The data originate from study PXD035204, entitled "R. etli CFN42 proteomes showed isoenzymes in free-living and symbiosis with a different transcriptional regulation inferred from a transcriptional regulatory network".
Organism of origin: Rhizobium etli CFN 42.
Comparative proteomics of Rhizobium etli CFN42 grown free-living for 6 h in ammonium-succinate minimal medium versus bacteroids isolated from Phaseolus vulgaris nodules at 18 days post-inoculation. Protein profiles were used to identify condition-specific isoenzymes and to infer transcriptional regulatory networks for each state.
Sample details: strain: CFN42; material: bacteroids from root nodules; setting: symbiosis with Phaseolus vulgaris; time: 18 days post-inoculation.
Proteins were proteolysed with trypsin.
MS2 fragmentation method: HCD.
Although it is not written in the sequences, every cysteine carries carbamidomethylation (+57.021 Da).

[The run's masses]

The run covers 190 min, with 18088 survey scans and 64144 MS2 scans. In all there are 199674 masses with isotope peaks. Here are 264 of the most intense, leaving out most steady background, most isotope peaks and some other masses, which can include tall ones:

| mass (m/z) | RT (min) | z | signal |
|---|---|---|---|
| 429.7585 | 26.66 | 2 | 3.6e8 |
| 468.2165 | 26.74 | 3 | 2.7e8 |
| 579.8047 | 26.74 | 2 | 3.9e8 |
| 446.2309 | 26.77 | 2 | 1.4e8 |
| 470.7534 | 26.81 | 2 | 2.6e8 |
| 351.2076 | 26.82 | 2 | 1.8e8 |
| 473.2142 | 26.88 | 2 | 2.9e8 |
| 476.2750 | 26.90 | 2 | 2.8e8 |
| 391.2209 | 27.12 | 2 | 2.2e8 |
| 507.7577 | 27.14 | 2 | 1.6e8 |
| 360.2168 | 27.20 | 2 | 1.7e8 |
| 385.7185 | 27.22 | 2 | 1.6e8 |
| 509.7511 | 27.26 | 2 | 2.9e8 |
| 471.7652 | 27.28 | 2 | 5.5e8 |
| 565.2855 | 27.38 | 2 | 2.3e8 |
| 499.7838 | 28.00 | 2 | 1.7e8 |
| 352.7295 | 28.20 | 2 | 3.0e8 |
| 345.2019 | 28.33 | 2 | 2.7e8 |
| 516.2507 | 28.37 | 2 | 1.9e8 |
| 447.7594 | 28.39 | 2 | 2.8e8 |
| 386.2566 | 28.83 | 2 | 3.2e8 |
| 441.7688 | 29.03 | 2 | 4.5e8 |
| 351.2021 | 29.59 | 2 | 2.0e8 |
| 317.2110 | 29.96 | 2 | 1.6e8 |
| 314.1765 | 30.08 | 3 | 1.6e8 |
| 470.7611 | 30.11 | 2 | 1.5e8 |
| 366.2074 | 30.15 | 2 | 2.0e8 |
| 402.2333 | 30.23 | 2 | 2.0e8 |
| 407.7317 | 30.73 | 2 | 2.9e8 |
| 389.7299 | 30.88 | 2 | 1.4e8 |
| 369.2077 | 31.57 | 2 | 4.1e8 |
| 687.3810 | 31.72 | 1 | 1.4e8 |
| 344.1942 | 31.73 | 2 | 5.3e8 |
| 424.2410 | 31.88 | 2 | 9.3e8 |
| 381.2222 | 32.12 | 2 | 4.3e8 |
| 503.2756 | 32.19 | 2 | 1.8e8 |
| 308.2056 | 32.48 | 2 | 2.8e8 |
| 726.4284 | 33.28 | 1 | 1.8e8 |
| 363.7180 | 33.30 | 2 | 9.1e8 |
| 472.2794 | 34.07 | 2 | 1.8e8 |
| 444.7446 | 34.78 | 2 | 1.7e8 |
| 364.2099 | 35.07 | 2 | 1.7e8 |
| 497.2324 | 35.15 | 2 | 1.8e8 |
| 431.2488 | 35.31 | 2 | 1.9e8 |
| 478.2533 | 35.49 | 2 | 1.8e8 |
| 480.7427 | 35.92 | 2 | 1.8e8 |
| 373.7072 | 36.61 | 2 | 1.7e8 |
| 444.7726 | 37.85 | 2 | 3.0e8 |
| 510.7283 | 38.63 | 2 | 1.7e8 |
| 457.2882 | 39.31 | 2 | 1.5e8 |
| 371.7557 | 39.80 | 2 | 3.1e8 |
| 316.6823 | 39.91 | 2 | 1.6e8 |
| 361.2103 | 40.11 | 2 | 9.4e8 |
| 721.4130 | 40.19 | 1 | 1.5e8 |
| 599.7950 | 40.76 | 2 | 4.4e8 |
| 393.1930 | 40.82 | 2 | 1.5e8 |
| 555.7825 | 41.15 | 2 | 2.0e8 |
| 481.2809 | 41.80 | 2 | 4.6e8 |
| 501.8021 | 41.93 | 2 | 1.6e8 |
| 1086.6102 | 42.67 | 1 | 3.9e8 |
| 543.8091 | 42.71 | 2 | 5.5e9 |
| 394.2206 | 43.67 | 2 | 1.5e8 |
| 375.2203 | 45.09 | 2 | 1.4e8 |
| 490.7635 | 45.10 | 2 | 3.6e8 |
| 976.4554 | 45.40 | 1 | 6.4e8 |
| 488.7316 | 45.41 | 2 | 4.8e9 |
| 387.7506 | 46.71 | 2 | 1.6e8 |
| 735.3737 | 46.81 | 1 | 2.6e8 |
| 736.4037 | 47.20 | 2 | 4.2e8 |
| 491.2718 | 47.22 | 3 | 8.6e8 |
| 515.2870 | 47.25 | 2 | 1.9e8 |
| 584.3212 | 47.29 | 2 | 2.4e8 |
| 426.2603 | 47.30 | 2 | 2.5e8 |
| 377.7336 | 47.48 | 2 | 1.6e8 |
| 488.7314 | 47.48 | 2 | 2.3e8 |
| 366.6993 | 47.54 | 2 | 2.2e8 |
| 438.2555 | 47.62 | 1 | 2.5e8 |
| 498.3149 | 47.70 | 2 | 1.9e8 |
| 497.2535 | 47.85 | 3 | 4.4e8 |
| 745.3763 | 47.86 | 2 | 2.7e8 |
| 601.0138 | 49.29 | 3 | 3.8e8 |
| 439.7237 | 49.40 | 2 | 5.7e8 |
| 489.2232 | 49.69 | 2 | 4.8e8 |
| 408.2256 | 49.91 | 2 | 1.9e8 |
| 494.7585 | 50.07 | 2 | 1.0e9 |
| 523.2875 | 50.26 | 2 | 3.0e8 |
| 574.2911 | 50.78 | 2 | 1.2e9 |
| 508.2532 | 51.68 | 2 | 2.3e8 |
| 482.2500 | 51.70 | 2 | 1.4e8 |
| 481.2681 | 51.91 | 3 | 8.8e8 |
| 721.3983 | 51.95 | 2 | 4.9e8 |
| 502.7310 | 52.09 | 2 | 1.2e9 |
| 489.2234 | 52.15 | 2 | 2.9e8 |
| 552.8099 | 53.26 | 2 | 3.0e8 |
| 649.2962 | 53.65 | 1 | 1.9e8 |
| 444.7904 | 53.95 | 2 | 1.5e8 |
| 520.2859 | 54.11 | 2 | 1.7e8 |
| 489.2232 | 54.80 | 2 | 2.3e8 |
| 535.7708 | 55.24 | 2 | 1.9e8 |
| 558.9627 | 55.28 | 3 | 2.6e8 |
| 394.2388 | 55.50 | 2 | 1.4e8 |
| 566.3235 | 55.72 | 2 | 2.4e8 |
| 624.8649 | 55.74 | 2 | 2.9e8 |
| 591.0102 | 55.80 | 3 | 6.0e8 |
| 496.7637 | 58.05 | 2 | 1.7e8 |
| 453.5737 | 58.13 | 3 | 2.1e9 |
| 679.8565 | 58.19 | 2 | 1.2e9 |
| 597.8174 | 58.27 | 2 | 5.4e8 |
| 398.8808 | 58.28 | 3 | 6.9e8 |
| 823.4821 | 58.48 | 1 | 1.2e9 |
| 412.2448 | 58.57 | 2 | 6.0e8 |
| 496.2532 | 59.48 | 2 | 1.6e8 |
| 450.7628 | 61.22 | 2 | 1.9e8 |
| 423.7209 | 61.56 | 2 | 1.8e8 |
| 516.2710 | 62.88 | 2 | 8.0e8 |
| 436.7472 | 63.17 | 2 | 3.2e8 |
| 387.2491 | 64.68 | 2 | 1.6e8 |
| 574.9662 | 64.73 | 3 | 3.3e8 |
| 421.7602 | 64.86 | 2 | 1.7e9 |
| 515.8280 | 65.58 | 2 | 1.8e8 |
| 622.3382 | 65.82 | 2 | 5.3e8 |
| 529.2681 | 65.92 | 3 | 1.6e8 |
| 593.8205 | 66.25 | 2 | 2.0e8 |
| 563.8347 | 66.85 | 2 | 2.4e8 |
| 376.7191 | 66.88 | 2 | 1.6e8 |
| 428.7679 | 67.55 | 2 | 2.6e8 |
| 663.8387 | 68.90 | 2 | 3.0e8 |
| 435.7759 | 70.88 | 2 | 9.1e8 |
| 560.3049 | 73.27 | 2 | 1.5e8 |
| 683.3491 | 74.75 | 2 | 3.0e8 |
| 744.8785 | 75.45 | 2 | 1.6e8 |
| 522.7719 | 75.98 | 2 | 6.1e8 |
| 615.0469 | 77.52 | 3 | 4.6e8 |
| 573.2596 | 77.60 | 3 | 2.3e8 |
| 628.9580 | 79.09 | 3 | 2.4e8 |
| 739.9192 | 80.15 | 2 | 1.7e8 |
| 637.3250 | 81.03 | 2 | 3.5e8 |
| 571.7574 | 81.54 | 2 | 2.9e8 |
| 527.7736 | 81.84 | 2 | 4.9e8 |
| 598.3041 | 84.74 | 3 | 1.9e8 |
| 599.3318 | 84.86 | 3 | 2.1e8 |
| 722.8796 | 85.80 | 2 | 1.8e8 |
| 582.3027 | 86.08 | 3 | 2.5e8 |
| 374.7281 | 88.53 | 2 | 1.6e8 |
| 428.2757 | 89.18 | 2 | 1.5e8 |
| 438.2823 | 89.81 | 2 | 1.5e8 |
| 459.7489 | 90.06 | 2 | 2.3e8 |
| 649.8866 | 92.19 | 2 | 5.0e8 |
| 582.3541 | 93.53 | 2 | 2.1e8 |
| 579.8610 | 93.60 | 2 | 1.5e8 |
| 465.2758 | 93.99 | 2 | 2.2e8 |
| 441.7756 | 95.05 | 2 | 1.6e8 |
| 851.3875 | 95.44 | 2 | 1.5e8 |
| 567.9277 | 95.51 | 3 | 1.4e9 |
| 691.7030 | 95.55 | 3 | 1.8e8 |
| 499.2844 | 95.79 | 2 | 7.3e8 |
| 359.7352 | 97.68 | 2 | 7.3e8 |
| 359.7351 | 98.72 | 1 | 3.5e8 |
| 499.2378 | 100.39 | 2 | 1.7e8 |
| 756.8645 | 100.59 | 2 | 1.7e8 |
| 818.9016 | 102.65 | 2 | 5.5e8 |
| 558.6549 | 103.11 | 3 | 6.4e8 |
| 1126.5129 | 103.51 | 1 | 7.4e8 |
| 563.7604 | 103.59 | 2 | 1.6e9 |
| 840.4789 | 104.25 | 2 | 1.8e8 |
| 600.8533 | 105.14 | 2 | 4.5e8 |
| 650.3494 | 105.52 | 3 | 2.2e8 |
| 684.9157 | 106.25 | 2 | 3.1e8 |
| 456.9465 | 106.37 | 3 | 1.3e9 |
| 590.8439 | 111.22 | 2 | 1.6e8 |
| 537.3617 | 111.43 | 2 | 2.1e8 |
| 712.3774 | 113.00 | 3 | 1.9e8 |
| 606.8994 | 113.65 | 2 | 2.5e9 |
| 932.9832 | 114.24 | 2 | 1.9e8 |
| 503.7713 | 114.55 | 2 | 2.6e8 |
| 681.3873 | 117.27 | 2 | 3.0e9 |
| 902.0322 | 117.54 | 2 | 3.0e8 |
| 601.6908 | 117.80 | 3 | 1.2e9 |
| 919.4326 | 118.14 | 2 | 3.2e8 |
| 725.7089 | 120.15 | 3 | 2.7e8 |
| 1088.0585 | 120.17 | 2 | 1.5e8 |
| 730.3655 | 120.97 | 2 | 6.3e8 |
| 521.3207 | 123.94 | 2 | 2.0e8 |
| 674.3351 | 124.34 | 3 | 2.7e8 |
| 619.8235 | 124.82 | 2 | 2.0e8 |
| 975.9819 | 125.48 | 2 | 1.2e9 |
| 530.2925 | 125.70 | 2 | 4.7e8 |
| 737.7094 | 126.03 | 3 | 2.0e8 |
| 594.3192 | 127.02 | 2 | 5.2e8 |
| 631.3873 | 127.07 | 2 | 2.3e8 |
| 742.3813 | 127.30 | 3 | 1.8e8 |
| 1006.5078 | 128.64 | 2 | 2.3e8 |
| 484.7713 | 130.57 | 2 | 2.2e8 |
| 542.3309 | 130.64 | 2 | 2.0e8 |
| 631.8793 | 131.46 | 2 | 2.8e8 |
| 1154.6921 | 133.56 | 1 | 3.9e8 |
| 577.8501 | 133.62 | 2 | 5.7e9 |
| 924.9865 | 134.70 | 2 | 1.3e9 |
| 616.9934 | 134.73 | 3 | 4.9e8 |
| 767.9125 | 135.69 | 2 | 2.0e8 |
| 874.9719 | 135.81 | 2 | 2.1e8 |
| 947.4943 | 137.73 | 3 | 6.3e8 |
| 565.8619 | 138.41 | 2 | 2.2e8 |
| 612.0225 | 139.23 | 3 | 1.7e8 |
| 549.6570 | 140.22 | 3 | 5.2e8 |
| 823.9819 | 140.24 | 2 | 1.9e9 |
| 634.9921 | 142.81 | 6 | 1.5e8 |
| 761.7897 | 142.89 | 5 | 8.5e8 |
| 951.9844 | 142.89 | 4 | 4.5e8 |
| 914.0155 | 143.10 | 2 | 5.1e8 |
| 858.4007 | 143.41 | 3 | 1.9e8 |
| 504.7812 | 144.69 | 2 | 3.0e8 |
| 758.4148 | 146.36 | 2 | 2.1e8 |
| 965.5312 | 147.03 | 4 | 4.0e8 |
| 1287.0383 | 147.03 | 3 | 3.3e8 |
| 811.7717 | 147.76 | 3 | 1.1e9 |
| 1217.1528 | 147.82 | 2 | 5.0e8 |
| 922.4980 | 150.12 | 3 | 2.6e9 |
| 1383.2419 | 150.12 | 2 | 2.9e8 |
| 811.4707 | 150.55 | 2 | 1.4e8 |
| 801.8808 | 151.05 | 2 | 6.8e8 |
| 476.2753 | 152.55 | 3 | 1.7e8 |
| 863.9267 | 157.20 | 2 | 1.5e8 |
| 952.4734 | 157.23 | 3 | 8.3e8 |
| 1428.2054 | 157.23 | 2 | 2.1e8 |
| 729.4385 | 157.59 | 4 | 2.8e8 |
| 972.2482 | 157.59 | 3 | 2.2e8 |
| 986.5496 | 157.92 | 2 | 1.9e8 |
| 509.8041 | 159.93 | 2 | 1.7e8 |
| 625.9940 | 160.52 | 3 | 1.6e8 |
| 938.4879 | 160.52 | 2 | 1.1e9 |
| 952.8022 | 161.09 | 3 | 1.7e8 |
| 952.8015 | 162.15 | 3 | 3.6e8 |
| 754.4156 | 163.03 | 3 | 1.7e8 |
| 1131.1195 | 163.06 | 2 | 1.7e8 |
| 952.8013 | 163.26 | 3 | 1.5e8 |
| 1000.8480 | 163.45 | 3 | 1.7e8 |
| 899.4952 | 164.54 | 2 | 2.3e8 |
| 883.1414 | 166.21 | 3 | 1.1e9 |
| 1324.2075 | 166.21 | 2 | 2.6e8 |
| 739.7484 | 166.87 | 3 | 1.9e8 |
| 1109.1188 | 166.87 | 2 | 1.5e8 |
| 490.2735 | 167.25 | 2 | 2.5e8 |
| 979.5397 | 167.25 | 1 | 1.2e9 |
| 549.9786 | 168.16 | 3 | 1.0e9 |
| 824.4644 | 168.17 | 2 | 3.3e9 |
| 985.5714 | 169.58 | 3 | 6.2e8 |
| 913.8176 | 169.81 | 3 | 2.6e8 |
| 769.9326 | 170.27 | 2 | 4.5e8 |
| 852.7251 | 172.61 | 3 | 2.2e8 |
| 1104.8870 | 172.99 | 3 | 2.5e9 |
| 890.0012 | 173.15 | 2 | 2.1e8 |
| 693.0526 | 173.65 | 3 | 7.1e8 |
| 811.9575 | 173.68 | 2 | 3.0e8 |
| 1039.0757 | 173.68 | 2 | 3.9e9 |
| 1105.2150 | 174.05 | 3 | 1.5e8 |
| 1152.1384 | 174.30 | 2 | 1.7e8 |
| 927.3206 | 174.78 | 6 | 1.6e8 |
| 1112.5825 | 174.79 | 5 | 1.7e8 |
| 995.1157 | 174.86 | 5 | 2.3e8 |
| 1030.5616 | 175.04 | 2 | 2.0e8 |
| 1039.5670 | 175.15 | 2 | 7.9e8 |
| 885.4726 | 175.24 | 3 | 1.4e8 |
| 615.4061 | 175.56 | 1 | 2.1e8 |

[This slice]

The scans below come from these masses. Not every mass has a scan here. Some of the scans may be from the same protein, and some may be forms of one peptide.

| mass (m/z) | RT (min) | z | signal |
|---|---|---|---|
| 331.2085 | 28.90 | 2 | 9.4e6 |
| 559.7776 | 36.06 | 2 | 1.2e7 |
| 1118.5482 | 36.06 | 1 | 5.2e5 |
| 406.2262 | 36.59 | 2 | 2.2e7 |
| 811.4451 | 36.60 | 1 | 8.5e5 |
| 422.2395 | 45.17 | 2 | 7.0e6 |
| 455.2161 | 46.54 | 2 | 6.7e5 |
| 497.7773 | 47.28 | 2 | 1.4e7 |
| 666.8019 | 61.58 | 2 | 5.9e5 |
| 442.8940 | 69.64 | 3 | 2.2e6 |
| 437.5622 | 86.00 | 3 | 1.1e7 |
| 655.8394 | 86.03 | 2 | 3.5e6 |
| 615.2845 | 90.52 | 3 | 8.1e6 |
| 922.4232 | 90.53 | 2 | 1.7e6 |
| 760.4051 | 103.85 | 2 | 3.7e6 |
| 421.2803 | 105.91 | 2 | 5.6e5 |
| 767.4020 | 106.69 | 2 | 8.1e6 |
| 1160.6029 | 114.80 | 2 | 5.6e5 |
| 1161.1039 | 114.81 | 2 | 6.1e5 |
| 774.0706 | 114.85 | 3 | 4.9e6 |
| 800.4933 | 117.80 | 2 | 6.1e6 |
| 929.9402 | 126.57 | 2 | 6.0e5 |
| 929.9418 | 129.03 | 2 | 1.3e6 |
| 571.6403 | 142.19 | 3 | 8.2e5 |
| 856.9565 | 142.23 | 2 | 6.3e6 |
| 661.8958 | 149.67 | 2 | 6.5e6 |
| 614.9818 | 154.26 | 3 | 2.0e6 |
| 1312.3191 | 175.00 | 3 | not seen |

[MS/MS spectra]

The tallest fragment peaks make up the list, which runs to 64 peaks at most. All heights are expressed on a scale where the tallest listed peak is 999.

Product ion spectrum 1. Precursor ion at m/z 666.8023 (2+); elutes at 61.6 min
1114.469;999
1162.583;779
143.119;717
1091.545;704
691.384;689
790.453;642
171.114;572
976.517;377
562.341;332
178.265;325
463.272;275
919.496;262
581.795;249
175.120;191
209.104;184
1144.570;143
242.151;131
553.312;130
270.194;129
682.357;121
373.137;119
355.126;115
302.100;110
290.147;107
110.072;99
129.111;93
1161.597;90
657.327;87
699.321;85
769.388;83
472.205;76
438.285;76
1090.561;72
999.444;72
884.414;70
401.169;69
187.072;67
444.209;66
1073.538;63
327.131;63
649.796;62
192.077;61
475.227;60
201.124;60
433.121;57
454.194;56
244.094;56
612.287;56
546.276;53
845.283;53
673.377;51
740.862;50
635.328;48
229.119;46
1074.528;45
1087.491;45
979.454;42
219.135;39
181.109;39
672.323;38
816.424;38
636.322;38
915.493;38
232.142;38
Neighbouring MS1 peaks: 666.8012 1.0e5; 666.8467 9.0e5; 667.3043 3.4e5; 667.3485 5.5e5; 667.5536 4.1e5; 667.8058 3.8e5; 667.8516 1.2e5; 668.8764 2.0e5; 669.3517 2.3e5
Rank 1: RLPADESDDDLS [99%]
Annotation: 219.135 is y2 | 270.194 is b2 | 438.285 is b4 | 553.312 is b5 | 682.357 is b6 | 769.388 is b7 | 884.414 is b8 | 999.444 is b9 | 1114.469 is b10 | 201.124 is y2-18

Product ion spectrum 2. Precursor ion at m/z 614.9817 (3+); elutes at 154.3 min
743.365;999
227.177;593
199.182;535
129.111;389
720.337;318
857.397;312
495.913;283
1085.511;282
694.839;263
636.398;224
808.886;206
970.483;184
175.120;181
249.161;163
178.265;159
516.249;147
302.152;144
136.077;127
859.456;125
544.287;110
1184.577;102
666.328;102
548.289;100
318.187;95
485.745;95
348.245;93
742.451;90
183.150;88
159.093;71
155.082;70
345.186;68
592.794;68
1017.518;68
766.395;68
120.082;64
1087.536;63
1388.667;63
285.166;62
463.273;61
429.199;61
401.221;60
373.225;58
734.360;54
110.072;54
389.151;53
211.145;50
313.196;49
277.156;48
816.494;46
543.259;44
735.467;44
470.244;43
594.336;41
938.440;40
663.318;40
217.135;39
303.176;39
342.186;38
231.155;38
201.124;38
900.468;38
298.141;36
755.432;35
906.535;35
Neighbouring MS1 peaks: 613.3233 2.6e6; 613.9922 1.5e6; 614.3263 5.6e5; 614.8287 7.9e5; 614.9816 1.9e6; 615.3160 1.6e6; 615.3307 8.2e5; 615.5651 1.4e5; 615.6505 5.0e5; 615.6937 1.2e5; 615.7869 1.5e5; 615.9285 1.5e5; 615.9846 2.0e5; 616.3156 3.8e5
Rank 1: LLMPGFVDLHGDMIER [99%]
Annotation: 175.120 is y1 | 548.289 is y4 | 663.318 is y5 | 720.337 is y6 | 857.397 is y7 | 429.199 is y7(2+) | 970.483 is y8 | 485.745 is y8(2+) | 1085.511 is y9 | 543.259 is y9(2+) | 1184.577 is y10 | 592.794 is y10(2+) | 666.328 is y11(2+) | 1388.667 is y12 | 694.839 is y12(2+) | 743.365 is y13(2+) | 495.913 is y13(3+) | 808.886 is y14(2+) | 227.177 is b2 | 734.360 is y13-18(2+) | 199.182 is a2 | 155.082 is int PG | 302.152 is int PGF | 342.186 is int LMP | 401.221 is int PGFV | 516.249 is int PGFVD | 110.072 is immonium H | 120.082 is immonium F

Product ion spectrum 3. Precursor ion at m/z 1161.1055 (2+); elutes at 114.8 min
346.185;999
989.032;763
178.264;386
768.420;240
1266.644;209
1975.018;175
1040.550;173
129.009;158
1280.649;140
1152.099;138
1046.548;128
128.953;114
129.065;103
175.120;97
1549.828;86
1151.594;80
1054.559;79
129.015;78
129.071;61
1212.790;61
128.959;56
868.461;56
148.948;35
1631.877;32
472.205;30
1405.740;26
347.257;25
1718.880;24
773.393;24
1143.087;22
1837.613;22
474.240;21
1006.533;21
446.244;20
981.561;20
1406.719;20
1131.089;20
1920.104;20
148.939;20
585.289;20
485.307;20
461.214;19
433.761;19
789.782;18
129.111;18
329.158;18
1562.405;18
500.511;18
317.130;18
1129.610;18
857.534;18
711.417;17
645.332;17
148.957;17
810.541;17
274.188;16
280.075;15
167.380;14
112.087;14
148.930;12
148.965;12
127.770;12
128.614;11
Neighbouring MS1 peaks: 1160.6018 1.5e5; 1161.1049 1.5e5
Rank 1: VEDGAIAEIRPEPVAGAAIDGGGR picked at isotope +1 [99%]
Annotation: 175.120 is y1 | 346.185 is y4 | 461.214 is y5 | 645.332 is y7 | 773.393 is y9 | 1040.550 is y12 | 1266.644 is y14 | 768.420 is y16(2+) | 868.461 is y18(2+) | 989.032 is y21(2+) | 1046.548 is y22(2+) | 472.205 is b5 | 585.289 is b6 | 1054.559 is b10 | 1280.649 is b12 | 1975.018 is b20 | 329.158 is y4-17 | 1718.880 is y18-17 | 1152.099 is p-17(2+) | 129.065 is int GA | 112.087 is immonium R-17

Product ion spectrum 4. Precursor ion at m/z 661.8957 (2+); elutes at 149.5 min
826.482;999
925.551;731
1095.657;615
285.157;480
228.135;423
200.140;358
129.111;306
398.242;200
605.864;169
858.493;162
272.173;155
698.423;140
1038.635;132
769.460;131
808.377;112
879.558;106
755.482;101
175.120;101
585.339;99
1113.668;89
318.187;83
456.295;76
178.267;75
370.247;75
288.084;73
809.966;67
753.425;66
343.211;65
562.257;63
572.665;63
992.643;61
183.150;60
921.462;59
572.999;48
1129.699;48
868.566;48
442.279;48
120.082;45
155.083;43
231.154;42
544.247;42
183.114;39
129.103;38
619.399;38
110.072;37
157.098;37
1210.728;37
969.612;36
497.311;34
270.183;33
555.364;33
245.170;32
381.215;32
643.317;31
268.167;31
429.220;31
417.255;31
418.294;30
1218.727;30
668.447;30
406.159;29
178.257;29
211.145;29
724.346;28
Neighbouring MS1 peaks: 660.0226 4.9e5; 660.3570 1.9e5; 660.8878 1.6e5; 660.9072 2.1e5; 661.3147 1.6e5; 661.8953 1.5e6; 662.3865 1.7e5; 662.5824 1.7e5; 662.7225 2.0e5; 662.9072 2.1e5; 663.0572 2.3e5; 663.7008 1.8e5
Rank 1: NLGLVGAIELAPR [99%]
Annotation: 175.120 is y1 | 272.173 is y2 | 343.211 is y3 | 456.295 is y4 | 585.339 is y5 | 698.423 is y6 | 769.460 is y7 | 826.482 is y8 | 925.551 is y9 | 1038.635 is y10 | 1095.657 is y11 | 228.135 is b2 | 285.157 is b3 | 398.242 is b4 | 497.311 is b5 | 381.215 is b4-17 | 200.140 is a2 | 370.247 is a4 | 129.103 is int VG-28 | 157.098 is int VG | 270.183 is int GLV
Probable co-eluting peptide: IPGSTLSILPGLR (2+), giving 211.145 is b2 | 268.167 is b3 | 442.279 is y4 | 555.364 is y5 | 668.447 is y6 | 755.482 is y7 | 868.566 is y8 | 969.612 is y9 | 1113.668 is y11 | 1210.728 is y12

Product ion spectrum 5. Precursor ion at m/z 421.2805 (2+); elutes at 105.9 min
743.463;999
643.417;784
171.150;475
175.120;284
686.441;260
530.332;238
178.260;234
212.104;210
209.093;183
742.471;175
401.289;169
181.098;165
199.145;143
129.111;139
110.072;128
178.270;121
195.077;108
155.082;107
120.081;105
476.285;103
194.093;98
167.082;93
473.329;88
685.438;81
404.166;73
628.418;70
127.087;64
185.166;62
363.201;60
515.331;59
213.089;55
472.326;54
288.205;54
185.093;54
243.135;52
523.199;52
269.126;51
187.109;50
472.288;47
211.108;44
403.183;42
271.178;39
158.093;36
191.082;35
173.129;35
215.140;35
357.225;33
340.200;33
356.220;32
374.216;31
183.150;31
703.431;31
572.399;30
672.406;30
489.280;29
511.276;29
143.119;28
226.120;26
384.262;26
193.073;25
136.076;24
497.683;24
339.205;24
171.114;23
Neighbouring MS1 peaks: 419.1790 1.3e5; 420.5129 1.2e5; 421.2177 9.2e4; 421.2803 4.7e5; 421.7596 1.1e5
Rank 1: VVIELIR [99%]
Annotation: 175.120 is y1 | 288.205 is y2 | 401.289 is y3 | 530.332 is y4 | 643.417 is y5 | 199.145 is b2 | 158.093 is y1-17 | 271.178 is y2-17 | 384.262 is y3-17 | 171.150 is a2 | 356.220 is int IEL

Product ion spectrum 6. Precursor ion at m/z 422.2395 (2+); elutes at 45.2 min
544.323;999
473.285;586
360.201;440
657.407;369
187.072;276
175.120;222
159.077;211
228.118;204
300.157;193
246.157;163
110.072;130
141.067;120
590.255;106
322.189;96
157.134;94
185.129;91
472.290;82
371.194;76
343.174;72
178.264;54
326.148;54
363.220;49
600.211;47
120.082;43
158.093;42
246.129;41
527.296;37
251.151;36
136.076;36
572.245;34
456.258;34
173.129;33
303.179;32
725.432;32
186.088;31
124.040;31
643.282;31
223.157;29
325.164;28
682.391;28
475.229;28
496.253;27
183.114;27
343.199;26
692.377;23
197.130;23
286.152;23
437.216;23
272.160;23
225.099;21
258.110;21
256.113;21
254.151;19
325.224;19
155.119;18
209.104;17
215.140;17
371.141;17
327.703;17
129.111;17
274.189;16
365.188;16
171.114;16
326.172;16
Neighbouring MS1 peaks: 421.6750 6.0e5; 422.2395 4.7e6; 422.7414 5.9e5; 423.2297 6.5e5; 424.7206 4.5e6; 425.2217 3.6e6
Rank 1: GEIAIGQR [99%]
Annotation: 175.120 is y1 | 303.179 is y2 | 360.201 is y3 | 473.285 is y4 | 544.323 is y5 | 657.407 is y6 | 187.072 is b2 | 300.157 is b3 | 371.194 is b4 | 158.093 is y1-17 | 286.152 is y2-17 | 343.174 is y3-17 | 456.258 is y4-17 | 527.296 is y5-17 | 159.077 is a2 | 272.160 is a3 | 343.199 is a4 | 157.134 is int IA-28 | 171.114 is int IG | 185.129 is int IA | 186.088 is int GQ

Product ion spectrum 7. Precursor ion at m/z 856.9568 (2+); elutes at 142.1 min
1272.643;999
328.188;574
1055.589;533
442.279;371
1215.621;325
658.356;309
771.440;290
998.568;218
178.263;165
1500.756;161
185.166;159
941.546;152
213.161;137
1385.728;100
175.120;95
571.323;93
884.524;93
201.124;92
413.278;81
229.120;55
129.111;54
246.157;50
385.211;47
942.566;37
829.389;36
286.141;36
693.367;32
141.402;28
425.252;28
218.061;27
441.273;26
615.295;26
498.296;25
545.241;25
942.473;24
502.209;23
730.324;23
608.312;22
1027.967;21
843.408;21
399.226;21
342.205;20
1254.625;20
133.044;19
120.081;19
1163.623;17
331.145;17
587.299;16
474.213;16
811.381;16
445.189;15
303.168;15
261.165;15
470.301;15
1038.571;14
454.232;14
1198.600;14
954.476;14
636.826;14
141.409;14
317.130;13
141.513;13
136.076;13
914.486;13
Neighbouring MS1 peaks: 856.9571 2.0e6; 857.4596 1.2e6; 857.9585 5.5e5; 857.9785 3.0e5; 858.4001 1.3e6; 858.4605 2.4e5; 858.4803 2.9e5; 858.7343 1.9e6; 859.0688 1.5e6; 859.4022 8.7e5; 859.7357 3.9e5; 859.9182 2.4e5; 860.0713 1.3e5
Rank 1: VLDIGCGGGLLSEPVAR [99%]
Annotation: 175.120 is y1 | 246.157 is y2 | 442.279 is y4 | 571.323 is y5 | 658.356 is y6 | 771.440 is y7 | 884.524 is y8 | 941.546 is y9 | 998.568 is y10 | 1055.589 is y11 | 1215.621 is y12 | 608.312 is y12(2+) | 1272.643 is y13 | 636.826 is y13(2+) | 1385.728 is y14 | 693.367 is y14(2+) | 1500.756 is y15 | 213.161 is b2 | 328.188 is b3 | 441.273 is b4 | 498.296 is b5 | 829.389 is b9 | 942.473 is b10 | 425.252 is y4-17 | 1038.571 is y11-17 | 1198.600 is y12-17 | 1254.625 is y13-18 | 811.381 is b9-18 | 185.166 is a2 | 413.278 is a4 | 470.301 is a5 | 914.486 is a10 | 201.124 is int LS | 218.061 is int GC | 229.120 is int LD | 286.141 is int DIG | 331.145 is int IGC | 342.205 is int LDI | 399.226 is int LDIG | 133.044 is immonium C(cam)

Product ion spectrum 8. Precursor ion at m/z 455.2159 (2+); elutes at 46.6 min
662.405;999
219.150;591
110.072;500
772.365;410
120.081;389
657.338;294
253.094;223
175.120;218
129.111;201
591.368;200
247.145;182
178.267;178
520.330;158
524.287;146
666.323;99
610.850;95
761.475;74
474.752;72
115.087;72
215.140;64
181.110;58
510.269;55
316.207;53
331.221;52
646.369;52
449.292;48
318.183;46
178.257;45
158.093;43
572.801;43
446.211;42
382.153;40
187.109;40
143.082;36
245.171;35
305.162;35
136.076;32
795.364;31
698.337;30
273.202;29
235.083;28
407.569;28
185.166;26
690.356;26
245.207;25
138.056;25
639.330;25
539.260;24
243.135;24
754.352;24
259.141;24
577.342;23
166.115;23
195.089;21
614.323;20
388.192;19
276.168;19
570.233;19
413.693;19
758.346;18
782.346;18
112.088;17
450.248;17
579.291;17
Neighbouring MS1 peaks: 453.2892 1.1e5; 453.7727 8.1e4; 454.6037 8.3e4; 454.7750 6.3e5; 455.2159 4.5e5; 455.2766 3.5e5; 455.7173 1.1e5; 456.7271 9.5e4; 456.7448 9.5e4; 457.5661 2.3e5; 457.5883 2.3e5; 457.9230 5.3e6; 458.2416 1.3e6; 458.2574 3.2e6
Rank 1: HDFSTFR [99%]
Annotation: 175.120 is y1 | 510.269 is y4 | 657.338 is y5 | 772.365 is y6 | 253.094 is b2 | 158.093 is y1-17 | 305.162 is y2-17 | 639.330 is y5-18 | 754.352 is y6-18 | 235.083 is b2-18 | 382.153 is b3-18 | 570.233 is b5-18 | 446.211 is p-18(2+) | 110.072 is immonium H | 112.088 is immonium R-17 | 120.081 is immonium F

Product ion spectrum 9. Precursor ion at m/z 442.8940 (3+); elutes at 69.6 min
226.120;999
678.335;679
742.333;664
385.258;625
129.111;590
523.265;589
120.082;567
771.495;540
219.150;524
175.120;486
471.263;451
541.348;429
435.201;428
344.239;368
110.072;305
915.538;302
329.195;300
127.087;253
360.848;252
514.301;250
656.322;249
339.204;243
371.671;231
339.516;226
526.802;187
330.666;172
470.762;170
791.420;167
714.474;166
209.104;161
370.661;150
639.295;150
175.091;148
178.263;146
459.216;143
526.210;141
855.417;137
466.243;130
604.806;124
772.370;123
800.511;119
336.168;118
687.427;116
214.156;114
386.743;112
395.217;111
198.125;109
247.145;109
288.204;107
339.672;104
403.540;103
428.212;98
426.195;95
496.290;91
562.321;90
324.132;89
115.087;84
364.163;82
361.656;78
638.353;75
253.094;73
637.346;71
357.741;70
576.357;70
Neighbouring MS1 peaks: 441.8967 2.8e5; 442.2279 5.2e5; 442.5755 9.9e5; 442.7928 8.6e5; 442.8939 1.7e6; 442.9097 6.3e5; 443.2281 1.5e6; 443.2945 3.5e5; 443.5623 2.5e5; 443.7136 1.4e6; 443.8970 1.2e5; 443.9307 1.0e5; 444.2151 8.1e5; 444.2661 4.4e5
Rank 1: VFPQIPADHM[+15.9949]R [99%]
Annotation: 175.120 is y1 | 459.216 is y3 | 742.333 is y6 | 371.671 is y6(2+) | 855.417 is y7 | 428.212 is y7(2+) | 360.848 is y9(3+) | 247.145 is b2 | 395.217 is y3-64 | 678.335 is y6-64 | 339.672 is y6-64(2+) | 791.420 is y7-64 | 219.150 is a2 | 324.132 is int ADH | 339.204 is int PQI | 110.072 is immonium H | 120.082 is immonium F

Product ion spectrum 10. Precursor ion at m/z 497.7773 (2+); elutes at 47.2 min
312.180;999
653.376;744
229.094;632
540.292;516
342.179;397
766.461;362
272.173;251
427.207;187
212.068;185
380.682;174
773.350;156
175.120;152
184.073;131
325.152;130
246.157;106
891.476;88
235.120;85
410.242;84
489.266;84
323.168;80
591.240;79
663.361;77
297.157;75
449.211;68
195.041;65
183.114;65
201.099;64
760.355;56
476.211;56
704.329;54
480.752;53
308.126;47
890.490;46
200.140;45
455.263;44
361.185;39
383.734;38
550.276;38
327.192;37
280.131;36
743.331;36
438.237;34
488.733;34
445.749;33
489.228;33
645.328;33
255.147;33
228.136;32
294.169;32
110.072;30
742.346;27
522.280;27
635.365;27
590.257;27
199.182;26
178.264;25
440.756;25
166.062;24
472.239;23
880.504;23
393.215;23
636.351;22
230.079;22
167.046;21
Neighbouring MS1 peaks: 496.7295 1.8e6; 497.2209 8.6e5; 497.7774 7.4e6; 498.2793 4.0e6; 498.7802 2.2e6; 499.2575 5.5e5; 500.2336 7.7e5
Rank 1: NNLLIDHR [99%]
Annotation: 175.120 is y1 | 312.180 is y2 | 427.207 is y3 | 540.292 is y4 | 653.376 is y5 | 327.192 is y5(2+) | 766.461 is y6 | 383.734 is y6(2+) | 880.504 is y7 | 440.756 is y7(2+) | 229.094 is b2 | 342.179 is b3 | 455.263 is b4 | 294.169 is y2-18 | 522.280 is y4-18 | 635.365 is y5-18 | 636.351 is y5-17 | 212.068 is b2-17 | 325.152 is b3-17 | 438.237 is b4-17 | 201.099 is a2 | 489.266 is p-17(2+) | 200.140 is int NL-28 | 228.136 is int NL | 110.072 is immonium H

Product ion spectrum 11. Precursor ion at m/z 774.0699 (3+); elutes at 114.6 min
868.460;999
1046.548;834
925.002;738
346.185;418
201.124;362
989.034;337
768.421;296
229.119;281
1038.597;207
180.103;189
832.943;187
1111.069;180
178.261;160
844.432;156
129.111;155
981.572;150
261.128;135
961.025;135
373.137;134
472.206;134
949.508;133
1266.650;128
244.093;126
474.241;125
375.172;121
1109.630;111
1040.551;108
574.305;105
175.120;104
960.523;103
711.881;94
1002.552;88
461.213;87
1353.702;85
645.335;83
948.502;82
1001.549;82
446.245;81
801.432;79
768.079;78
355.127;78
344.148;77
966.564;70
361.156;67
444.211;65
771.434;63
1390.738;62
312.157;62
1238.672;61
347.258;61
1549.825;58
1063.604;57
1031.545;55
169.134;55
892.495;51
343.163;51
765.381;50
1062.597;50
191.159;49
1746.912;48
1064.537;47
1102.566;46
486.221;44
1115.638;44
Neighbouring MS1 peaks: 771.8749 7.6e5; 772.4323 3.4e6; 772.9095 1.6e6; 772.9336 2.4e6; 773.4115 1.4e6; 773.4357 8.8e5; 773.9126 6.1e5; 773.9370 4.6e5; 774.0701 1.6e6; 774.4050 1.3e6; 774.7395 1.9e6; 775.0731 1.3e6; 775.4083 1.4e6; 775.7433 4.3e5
Rank 1: VEDGAIAEIRPEPVAGAAIDGGGR [99%]
Annotation: 175.120 is y1 | 346.185 is y4 | 461.213 is y5 | 645.335 is y7 | 844.432 is y10 | 1040.551 is y12 | 1266.650 is y14 | 711.881 is y15(2+) | 768.421 is y16(2+) | 832.943 is y17(2+) | 868.460 is y18(2+) | 925.002 is y19(2+) | 960.523 is y20(2+) | 989.034 is y21(2+) | 1046.548 is y22(2+) | 1111.069 is y23(2+) | 229.119 is b2 | 344.148 is b3 | 472.206 is b5 | 1746.912 is b18 | 1102.566 is y23-17(2+) | 1064.537 is b23-18(2+) | 201.124 is a2 | 444.211 is a5 | 244.093 is int DGA | 343.163 is int IDGG | 373.137 is int EDGA | 961.025 is y20(2+) isotope

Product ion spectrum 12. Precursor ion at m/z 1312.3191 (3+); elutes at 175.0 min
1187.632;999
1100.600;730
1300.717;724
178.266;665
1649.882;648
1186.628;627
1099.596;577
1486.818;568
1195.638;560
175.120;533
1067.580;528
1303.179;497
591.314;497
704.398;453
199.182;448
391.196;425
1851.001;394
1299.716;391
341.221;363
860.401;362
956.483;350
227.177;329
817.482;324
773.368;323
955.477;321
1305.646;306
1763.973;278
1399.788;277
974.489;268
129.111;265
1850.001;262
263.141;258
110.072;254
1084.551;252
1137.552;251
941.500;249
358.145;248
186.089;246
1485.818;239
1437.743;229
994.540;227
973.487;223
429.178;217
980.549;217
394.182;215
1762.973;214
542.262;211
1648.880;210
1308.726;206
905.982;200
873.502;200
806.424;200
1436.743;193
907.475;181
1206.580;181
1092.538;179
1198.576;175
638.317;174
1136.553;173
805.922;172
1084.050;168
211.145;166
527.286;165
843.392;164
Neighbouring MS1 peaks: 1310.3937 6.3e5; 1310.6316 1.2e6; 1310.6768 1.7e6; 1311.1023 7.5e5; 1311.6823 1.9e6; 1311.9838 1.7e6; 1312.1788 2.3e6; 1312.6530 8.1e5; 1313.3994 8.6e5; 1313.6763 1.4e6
Rank 1: LLNADQIDMVSLTDHTPGQGQYNNLQSYILSISER picked at isotope +1 [85%]
Annotation: 175.120 is y1 | 391.196 is y3 | 591.314 is y5 | 704.398 is y6 | 817.482 is y7 | 980.549 is y8 | 1067.580 is y9 | 1195.638 is y10 | 1308.726 is y11 | 1084.050 is y19(2+) | 227.177 is b2 | 341.221 is b3 | 527.286 is b5 | 638.317 is b6-17 | 199.182 is a2 | 429.178 is int NADQ | 110.072 is immonium H | 1084.551 is y19(2+) isotope

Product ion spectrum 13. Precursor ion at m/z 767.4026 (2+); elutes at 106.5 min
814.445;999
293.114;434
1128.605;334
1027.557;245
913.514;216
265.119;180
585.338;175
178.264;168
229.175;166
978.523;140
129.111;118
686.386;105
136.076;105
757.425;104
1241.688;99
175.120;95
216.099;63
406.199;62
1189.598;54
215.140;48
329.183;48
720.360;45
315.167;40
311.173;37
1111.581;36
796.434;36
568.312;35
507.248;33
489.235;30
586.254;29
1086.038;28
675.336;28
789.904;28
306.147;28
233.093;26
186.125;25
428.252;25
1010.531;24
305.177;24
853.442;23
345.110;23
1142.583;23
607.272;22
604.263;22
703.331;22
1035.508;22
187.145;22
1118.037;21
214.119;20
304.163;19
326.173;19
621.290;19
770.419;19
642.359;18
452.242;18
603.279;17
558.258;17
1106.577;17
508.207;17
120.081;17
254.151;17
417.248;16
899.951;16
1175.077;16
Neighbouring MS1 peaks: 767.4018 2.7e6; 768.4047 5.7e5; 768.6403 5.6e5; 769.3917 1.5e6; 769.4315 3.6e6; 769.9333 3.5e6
Rank 1: YEITNVGATPALER [99%]
Annotation: 175.120 is y1 | 304.163 is y2 | 417.248 is y3 | 585.338 is y5 | 686.386 is y6 | 757.425 is y7 | 814.445 is y8 | 913.514 is y9 | 1027.557 is y10 | 1128.605 is y11 | 1241.688 is y12 | 293.114 is b2 | 406.199 is b3 | 507.248 is b4 | 621.290 is b5 | 720.360 is b6 | 568.312 is y5-17 | 796.434 is y8-18 | 1010.531 is y10-17 | 1111.581 is y11-17 | 489.235 is b4-18 | 603.279 is b5-18 | 604.263 is b5-17 | 703.331 is b6-17 | 265.119 is a2 | 186.125 is int NV-28 | 187.145 is int IT-28 | 214.119 is int NV | 215.140 is int IT | 216.099 is int TN | 311.173 is int ITN-18 | 315.167 is int TNV | 329.183 is int ITN | 428.252 is int ITNV | 136.076 is immonium Y

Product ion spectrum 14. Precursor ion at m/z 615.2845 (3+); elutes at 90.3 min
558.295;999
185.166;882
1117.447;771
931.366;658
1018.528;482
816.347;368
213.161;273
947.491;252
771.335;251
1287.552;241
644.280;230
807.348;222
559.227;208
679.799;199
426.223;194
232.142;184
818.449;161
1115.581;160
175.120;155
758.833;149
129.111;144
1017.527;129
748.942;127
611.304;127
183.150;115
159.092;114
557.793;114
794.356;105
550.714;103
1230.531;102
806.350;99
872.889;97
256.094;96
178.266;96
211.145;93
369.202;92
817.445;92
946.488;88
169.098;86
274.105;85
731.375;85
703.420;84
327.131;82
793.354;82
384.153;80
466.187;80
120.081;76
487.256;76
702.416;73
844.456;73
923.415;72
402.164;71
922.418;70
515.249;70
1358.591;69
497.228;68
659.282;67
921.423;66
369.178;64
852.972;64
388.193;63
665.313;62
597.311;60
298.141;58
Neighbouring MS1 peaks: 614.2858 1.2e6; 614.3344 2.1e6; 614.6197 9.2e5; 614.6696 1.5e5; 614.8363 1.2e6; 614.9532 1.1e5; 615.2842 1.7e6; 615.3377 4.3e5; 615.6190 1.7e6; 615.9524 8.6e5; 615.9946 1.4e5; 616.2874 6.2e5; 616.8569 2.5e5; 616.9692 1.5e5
Rank 1: VLDGTAGLWCCNAGHGR [99%]
Annotation: 175.120 is y1 | 232.142 is y2 | 369.202 is y3 | 426.223 is y4 | 611.304 is y6 | 771.335 is y7 | 931.366 is y8 | 466.187 is y8(2+) | 1117.447 is y9 | 559.227 is y9(2+) | 1230.531 is y10 | 1287.552 is y11 | 644.280 is y11(2+) | 1358.591 is y12 | 679.799 is y12(2+) | 758.833 is y14(2+) | 816.347 is y15(2+) | 872.889 is y16(2+) | 213.161 is b2 | 550.714 is y9-17(2+) | 807.348 is y15-18(2+) | 185.166 is a2 | 922.418 is p(2+) | 256.094 is int DGT-18 | 274.105 is int DGT | 159.092 is immonium W

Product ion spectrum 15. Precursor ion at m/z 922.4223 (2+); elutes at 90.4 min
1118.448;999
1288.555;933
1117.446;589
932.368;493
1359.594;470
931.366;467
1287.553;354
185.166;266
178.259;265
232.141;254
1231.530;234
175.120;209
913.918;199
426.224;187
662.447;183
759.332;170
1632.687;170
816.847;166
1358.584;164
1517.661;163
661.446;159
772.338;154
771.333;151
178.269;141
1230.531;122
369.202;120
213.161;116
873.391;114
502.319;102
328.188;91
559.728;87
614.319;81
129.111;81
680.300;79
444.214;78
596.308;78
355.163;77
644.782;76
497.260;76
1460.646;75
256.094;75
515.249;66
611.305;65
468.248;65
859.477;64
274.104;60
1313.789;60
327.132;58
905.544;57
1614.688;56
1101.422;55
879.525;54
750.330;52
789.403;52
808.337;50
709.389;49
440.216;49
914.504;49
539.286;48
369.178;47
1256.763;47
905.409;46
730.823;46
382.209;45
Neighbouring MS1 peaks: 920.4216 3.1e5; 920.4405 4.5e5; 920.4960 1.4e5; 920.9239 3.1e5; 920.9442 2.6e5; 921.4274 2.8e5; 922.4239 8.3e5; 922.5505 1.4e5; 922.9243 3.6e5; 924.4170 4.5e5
Same neutral mass as scan 14, at another charge and at about the same time. The peaks in common include scan 14's y4, y6, y7, y8, y9, y10, y11 and y12.
Rank 1: VLDGTAGLWCCNAGHGR [99%]
Annotation: 175.120 is y1 | 232.141 is y2 | 369.202 is y3 | 426.224 is y4 | 497.260 is y5 | 611.305 is y6 | 771.333 is y7 | 931.366 is y8 | 1117.446 is y9 | 1230.531 is y10 | 1287.553 is y11 | 1358.584 is y12 | 213.161 is b2 | 328.188 is b3 | 614.319 is b7 | 468.248 is b5-18 | 539.286 is b6-18 | 596.308 is b7-18 | 709.389 is b8-18 | 185.166 is a2 | 913.918 is p-17(2+) | 256.094 is int DGT-18 | 274.104 is int DGT | 932.368 is y8 isotope

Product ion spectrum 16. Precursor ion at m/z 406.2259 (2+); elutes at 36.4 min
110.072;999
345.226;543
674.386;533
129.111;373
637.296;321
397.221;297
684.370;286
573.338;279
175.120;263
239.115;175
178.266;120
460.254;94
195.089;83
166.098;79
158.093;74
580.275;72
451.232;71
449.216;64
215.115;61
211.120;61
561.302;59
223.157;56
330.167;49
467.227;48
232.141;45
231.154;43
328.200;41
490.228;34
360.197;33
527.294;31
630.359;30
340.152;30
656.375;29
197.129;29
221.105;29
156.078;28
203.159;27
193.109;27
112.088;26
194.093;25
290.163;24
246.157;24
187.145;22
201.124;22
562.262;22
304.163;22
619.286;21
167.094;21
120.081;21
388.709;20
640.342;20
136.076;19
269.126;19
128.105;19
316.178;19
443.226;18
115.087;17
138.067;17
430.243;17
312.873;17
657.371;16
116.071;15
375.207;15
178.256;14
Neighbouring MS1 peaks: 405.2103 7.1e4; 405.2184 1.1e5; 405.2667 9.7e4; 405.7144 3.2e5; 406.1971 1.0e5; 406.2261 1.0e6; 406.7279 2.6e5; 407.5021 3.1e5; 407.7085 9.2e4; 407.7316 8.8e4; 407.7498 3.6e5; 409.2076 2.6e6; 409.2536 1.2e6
Rank 1: HTLDIGR [99%]
Annotation: 175.120 is y1 | 232.141 is y2 | 345.226 is y3 | 460.254 is y4 | 573.338 is y5 | 674.386 is y6 | 239.115 is b2 | 467.227 is b4 | 158.093 is y1-17 | 215.115 is y2-17 | 328.200 is y3-17 | 443.226 is y4-17 | 656.375 is y6-18 | 221.105 is b2-18 | 449.216 is b4-18 | 211.120 is a2 | 397.221 is p-18(2+) | 330.167 is int TLD | 110.072 is immonium H | 112.088 is immonium R-17

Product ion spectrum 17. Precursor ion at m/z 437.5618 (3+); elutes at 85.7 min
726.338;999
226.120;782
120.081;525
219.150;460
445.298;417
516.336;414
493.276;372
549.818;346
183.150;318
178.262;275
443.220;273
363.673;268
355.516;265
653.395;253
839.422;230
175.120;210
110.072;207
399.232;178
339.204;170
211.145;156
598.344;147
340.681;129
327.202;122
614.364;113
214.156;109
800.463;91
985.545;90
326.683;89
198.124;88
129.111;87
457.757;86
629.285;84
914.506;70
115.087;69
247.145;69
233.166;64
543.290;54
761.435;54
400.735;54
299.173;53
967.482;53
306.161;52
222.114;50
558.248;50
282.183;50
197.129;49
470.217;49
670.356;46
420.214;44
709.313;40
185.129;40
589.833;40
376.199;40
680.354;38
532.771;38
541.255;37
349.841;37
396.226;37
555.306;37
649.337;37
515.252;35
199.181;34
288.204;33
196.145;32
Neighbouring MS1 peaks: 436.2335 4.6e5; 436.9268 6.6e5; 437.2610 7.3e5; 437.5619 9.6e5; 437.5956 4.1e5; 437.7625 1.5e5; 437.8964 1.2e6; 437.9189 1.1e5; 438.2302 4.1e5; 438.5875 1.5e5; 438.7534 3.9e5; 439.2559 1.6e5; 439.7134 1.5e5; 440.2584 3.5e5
Against scan 9, this peptide measures about 16.00 Da lighter. Recurring here: that scan's b2 and y1. Shifted by that mass, divided by the ion's charge: that scan's y3 to 443.220, y6 to 726.338, y6(2+) to 363.673, y7 to 839.422, y7(2+) to 420.214.
Rank 1: VFPQIPADHMR [99%]
Annotation: 175.120 is y1 | 306.161 is y2 | 443.220 is y3 | 222.114 is y3(2+) | 558.248 is y4 | 629.285 is y5 | 726.338 is y6 | 363.673 is y6(2+) | 839.422 is y7 | 420.214 is y7(2+) | 967.482 is y8 | 532.771 is y9(2+) | 355.516 is y9(3+) | 247.145 is b2 | 709.313 is y6-17 | 219.150 is a2 | 282.183 is int IPA | 339.204 is int PQI | 110.072 is immonium H | 120.081 is immonium F

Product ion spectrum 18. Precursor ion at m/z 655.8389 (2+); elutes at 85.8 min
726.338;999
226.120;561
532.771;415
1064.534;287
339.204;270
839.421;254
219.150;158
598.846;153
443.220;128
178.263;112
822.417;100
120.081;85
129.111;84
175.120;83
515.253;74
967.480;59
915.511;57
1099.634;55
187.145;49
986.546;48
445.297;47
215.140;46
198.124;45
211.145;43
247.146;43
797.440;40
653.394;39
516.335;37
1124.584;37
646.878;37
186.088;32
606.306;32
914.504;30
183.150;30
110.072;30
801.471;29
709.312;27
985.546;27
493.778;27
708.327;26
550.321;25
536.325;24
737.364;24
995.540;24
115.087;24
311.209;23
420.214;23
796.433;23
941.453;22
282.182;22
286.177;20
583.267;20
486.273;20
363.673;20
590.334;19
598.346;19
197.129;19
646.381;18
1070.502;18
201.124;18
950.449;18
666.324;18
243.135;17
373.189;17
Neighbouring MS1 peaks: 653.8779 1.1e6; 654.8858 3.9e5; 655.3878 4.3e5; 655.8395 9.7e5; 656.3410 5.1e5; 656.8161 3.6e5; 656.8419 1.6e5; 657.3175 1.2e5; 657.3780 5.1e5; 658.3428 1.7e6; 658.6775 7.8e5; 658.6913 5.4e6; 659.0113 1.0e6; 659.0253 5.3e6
Same neutral mass as scan 17, at another charge and at about the same time. The peaks in common include that scan's y1, y3, y6, y6(2+), y7, y7(2+), y8 and y9(2+).
Rank 1: VFPQIPADHMR [99%]
Annotation: 175.120 is y1 | 443.220 is y3 | 726.338 is y6 | 363.673 is y6(2+) | 839.421 is y7 | 420.214 is y7(2+) | 967.480 is y8 | 1064.534 is y9 | 532.771 is y9(2+) | 606.306 is y10(2+) | 247.146 is b2 | 708.327 is y6-18 | 709.312 is y6-17 | 950.449 is y8-17 | 219.150 is a2 | 183.150 is int IP-28 | 198.124 is int PQ-28 | 211.145 is int IP | 226.120 is int PQ | 282.182 is int IPA | 339.204 is int PQI | 373.189 is int FPQ | 486.273 is int FPQI | 110.072 is immonium H | 120.081 is immonium F

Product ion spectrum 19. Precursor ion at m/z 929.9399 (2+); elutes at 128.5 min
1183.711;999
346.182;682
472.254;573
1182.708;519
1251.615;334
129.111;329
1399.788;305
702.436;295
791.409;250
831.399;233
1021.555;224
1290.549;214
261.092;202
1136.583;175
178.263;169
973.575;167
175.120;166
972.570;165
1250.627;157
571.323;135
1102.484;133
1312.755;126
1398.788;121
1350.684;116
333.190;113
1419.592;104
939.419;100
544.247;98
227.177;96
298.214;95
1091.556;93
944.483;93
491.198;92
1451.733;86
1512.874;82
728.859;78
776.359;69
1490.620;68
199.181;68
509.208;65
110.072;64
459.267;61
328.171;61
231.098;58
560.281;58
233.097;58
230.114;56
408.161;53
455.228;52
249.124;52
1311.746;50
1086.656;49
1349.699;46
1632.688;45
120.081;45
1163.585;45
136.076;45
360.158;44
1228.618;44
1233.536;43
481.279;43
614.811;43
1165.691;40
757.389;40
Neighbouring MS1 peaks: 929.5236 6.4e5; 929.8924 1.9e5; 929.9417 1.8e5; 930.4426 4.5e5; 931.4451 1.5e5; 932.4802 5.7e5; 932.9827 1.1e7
Rank 1: LLAAAEGMYYTDVDGNR [99%]
Annotation: 175.120 is y1 | 346.182 is y3 | 560.281 is y5 | 776.359 is y7 | 939.419 is y8 | 1102.484 is y9 | 1233.536 is y10 | 1290.549 is y11 | 1419.592 is y12 | 1490.620 is y13 | 1632.688 is y15 | 227.177 is b2 | 298.214 is b3 | 757.389 is b8 | 199.181 is a2 | 136.076 is immonium Y

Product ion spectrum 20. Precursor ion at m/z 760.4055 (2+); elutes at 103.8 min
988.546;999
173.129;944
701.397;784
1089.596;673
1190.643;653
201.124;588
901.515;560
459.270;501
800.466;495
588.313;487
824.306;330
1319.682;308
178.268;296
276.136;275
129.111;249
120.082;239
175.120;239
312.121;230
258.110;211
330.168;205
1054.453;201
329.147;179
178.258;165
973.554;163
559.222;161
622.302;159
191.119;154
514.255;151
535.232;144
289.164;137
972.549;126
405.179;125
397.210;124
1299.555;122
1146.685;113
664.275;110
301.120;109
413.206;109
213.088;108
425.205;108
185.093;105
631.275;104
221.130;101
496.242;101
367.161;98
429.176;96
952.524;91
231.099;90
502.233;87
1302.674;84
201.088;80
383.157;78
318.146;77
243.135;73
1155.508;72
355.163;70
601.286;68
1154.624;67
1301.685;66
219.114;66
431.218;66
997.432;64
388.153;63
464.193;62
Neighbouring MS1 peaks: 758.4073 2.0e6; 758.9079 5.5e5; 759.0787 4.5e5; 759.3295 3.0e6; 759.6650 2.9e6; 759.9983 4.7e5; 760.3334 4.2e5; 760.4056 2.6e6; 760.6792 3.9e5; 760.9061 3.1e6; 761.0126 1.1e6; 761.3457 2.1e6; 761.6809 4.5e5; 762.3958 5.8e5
Rank 1: SLETTSTVIEGINR [99%]
Annotation: 175.120 is y1 | 289.164 is y2 | 459.270 is y4 | 588.313 is y5 | 701.397 is y6 | 800.466 is y7 | 901.515 is y8 | 988.546 is y9 | 1089.596 is y10 | 1190.643 is y11 | 1319.682 is y12 | 201.124 is b2 | 330.168 is b3 | 431.218 is b4 | 1301.685 is y12-18 | 413.206 is b4-18 | 514.255 is b5-18 | 601.286 is b6-18 | 173.129 is a2 | 213.088 is int ET-18 | 231.099 is int ET | 243.135 is int LE

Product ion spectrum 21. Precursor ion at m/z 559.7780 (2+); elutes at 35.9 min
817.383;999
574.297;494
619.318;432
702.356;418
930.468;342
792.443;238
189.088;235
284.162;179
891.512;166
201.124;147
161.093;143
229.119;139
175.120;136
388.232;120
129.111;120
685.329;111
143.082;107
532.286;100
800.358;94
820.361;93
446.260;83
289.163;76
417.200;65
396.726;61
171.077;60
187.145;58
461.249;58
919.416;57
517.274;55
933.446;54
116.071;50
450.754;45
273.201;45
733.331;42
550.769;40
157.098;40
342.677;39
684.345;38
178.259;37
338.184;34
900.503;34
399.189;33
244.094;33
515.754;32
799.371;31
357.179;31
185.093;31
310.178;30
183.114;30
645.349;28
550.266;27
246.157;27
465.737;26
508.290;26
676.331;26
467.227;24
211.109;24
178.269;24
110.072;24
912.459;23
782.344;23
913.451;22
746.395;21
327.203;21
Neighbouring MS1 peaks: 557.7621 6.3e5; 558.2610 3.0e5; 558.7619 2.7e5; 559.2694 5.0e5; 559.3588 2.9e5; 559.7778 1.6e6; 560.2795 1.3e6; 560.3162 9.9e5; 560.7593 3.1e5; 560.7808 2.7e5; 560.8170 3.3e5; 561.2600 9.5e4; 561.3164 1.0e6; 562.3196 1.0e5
Rank 1: STIDQGEVNR [99%]
Annotation: 175.120 is y1 | 289.163 is y2 | 388.232 is y3 | 517.274 is y4 | 574.297 is y5 | 702.356 is y6 | 817.383 is y7 | 930.468 is y8 | 465.737 is y8(2+) | 189.088 is b2 | 417.200 is b4 | 684.345 is y6-18 | 685.329 is y6-17 | 342.677 is y6-18(2+) | 799.371 is y7-18 | 800.358 is y7-17 | 912.459 is y8-18 | 171.077 is b2-18 | 284.162 is b3-18 | 399.189 is b4-18 | 161.093 is a2 | 550.769 is p-18(2+) | 201.124 is int ID-28 | 229.119 is int ID | 244.094 is int DQ | 357.179 is int IDQ

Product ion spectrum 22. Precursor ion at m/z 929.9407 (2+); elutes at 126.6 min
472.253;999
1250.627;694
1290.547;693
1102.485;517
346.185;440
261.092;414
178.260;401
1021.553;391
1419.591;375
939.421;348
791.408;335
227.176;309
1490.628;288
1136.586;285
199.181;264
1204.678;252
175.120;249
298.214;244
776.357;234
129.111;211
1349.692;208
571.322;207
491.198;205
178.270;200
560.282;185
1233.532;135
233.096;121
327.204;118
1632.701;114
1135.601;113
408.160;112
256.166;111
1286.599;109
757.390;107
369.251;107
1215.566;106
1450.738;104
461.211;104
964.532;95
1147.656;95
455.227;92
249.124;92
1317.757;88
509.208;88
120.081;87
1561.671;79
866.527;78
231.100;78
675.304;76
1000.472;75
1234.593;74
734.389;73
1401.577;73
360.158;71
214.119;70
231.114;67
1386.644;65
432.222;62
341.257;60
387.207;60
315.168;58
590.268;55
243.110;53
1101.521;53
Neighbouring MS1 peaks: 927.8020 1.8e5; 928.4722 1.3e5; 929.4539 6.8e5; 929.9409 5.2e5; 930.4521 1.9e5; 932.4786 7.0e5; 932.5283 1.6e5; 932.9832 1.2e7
The same precursor as scan 19, but 2 min earlier. Recurring here: that scan's y7, y8, y9, y10, y11, y12, y13 and y15.
Rank 1: LLAAAEGMYYTDVDGNR [99%]
Annotation: 175.120 is y1 | 346.185 is y3 | 461.211 is y4 | 560.282 is y5 | 675.304 is y6 | 776.357 is y7 | 939.421 is y8 | 1102.485 is y9 | 1233.532 is y10 | 1290.547 is y11 | 1419.591 is y12 | 1490.628 is y13 | 1561.671 is y14 | 1632.701 is y15 | 227.176 is b2 | 298.214 is b3 | 369.251 is b4 | 757.390 is b8 | 1401.577 is y12-18 | 199.181 is a2 | 341.257 is a4 | 214.119 is int AAA | 256.166 is int LAA | 327.204 is int LAAA

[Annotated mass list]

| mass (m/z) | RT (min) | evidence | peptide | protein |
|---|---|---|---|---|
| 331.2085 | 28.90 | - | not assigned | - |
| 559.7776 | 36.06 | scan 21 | STIDQGEVNR | ubiG |
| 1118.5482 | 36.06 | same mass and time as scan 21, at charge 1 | STIDQGEVNR | ubiG |
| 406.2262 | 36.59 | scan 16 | HTLDIGR | Probable beta-alanine-pyruvate aminotransferase protein (Q2JYL2) |
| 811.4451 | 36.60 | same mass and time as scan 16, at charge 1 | HTLDIGR | Probable beta-alanine-pyruvate aminotransferase protein (Q2JYL2) |
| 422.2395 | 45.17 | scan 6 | GEIAIGQR | phnM2 |
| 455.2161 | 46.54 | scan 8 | HDFSTFR | truA |
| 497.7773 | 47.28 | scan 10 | NNLLIDHR | phnM2 |
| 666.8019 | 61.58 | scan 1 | RLPADESDDDLS | truA |
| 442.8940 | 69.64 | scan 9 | VFPQIPADHM[+15.9949]R | Probable beta-alanine-pyruvate aminotransferase protein (Q2JYL2) |
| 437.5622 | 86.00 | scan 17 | VFPQIPADHMR | Probable beta-alanine-pyruvate aminotransferase protein (Q2JYL2) |
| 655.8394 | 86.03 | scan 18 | VFPQIPADHMR | Probable beta-alanine-pyruvate aminotransferase protein (Q2JYL2) |
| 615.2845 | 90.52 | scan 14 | VLDGTAGLWCCNAGHGR | Probable beta-alanine-pyruvate aminotransferase protein (Q2JYL2) |
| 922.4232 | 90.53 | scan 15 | VLDGTAGLWCCNAGHGR | Probable beta-alanine-pyruvate aminotransferase protein (Q2JYL2) |
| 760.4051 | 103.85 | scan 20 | SLETTSTVIEGINR | phnM2 |
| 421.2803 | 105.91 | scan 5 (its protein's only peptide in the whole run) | VVIELIR | Probable transcriptional regulator protein, ROK/CRP family (Q2K129) (rests on one peptide) |
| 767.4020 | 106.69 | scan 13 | YEITNVGATPALER | phnM2 |
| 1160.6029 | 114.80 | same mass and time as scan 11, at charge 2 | VEDGAIAEIRPEPVAGAAIDGGGR | phnM2 |
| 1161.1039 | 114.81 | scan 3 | VEDGAIAEIRPEPVAGAAIDGGGR picked at isotope +1 | phnM2 |
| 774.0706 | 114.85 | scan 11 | VEDGAIAEIRPEPVAGAAIDGGGR | phnM2 |
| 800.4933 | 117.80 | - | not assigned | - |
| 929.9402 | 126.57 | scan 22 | LLAAAEGMYYTDVDGNR | Probable beta-alanine-pyruvate aminotransferase protein (Q2JYL2) |
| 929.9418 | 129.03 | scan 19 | LLAAAEGMYYTDVDGNR | Probable beta-alanine-pyruvate aminotransferase protein (Q2JYL2) |
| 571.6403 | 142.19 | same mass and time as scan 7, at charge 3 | VLDIGCGGGLLSEPVAR | ubiG |
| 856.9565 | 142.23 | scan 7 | VLDIGCGGGLLSEPVAR | ubiG |
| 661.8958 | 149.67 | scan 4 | NLGLVGAIELAPR | Probable beta-alanine-pyruvate aminotransferase protein (Q2JYL2) |
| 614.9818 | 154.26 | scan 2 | LLMPGFVDLHGDMIER | phnM2 |
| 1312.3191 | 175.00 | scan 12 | LLNADQIDMVSLTDHTPGQGQYNNLQSYILSISER picked at isotope +1 | phnM2 |

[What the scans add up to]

- Scans 1 and 8: 2 peptides of tRNA pseudouridine synthase A (truA, Q2KD49). These scans cover residues 154-160 and 256-267 of its 267 residues.
- Scans 2, 3, 6, 10, 11, 12, 13 and 20: 7 peptides of Phosphonate metabolism protein (phnM2, Q2KA47). These scans cover residues 22-61, 109-122, 125-132, 137-185 and 344-351 of its 389 residues.
- Scans 4, 9, 14, 15, 16, 17, 18, 19 and 22: 5 peptides of Probable beta-alanine-pyruvate aminotransferase protein (RHE_PF00434, Q2JYL2). These scans cover residues 31-64, 171-188 and 375-387 of its 444 residues.
- Scans 7 and 21: 2 peptides of Ubiquinone biosynthesis O-methyltransferase (ubiG, Q2K3S8). These scans cover residues 7-16 and 68-84 of its 248 residues.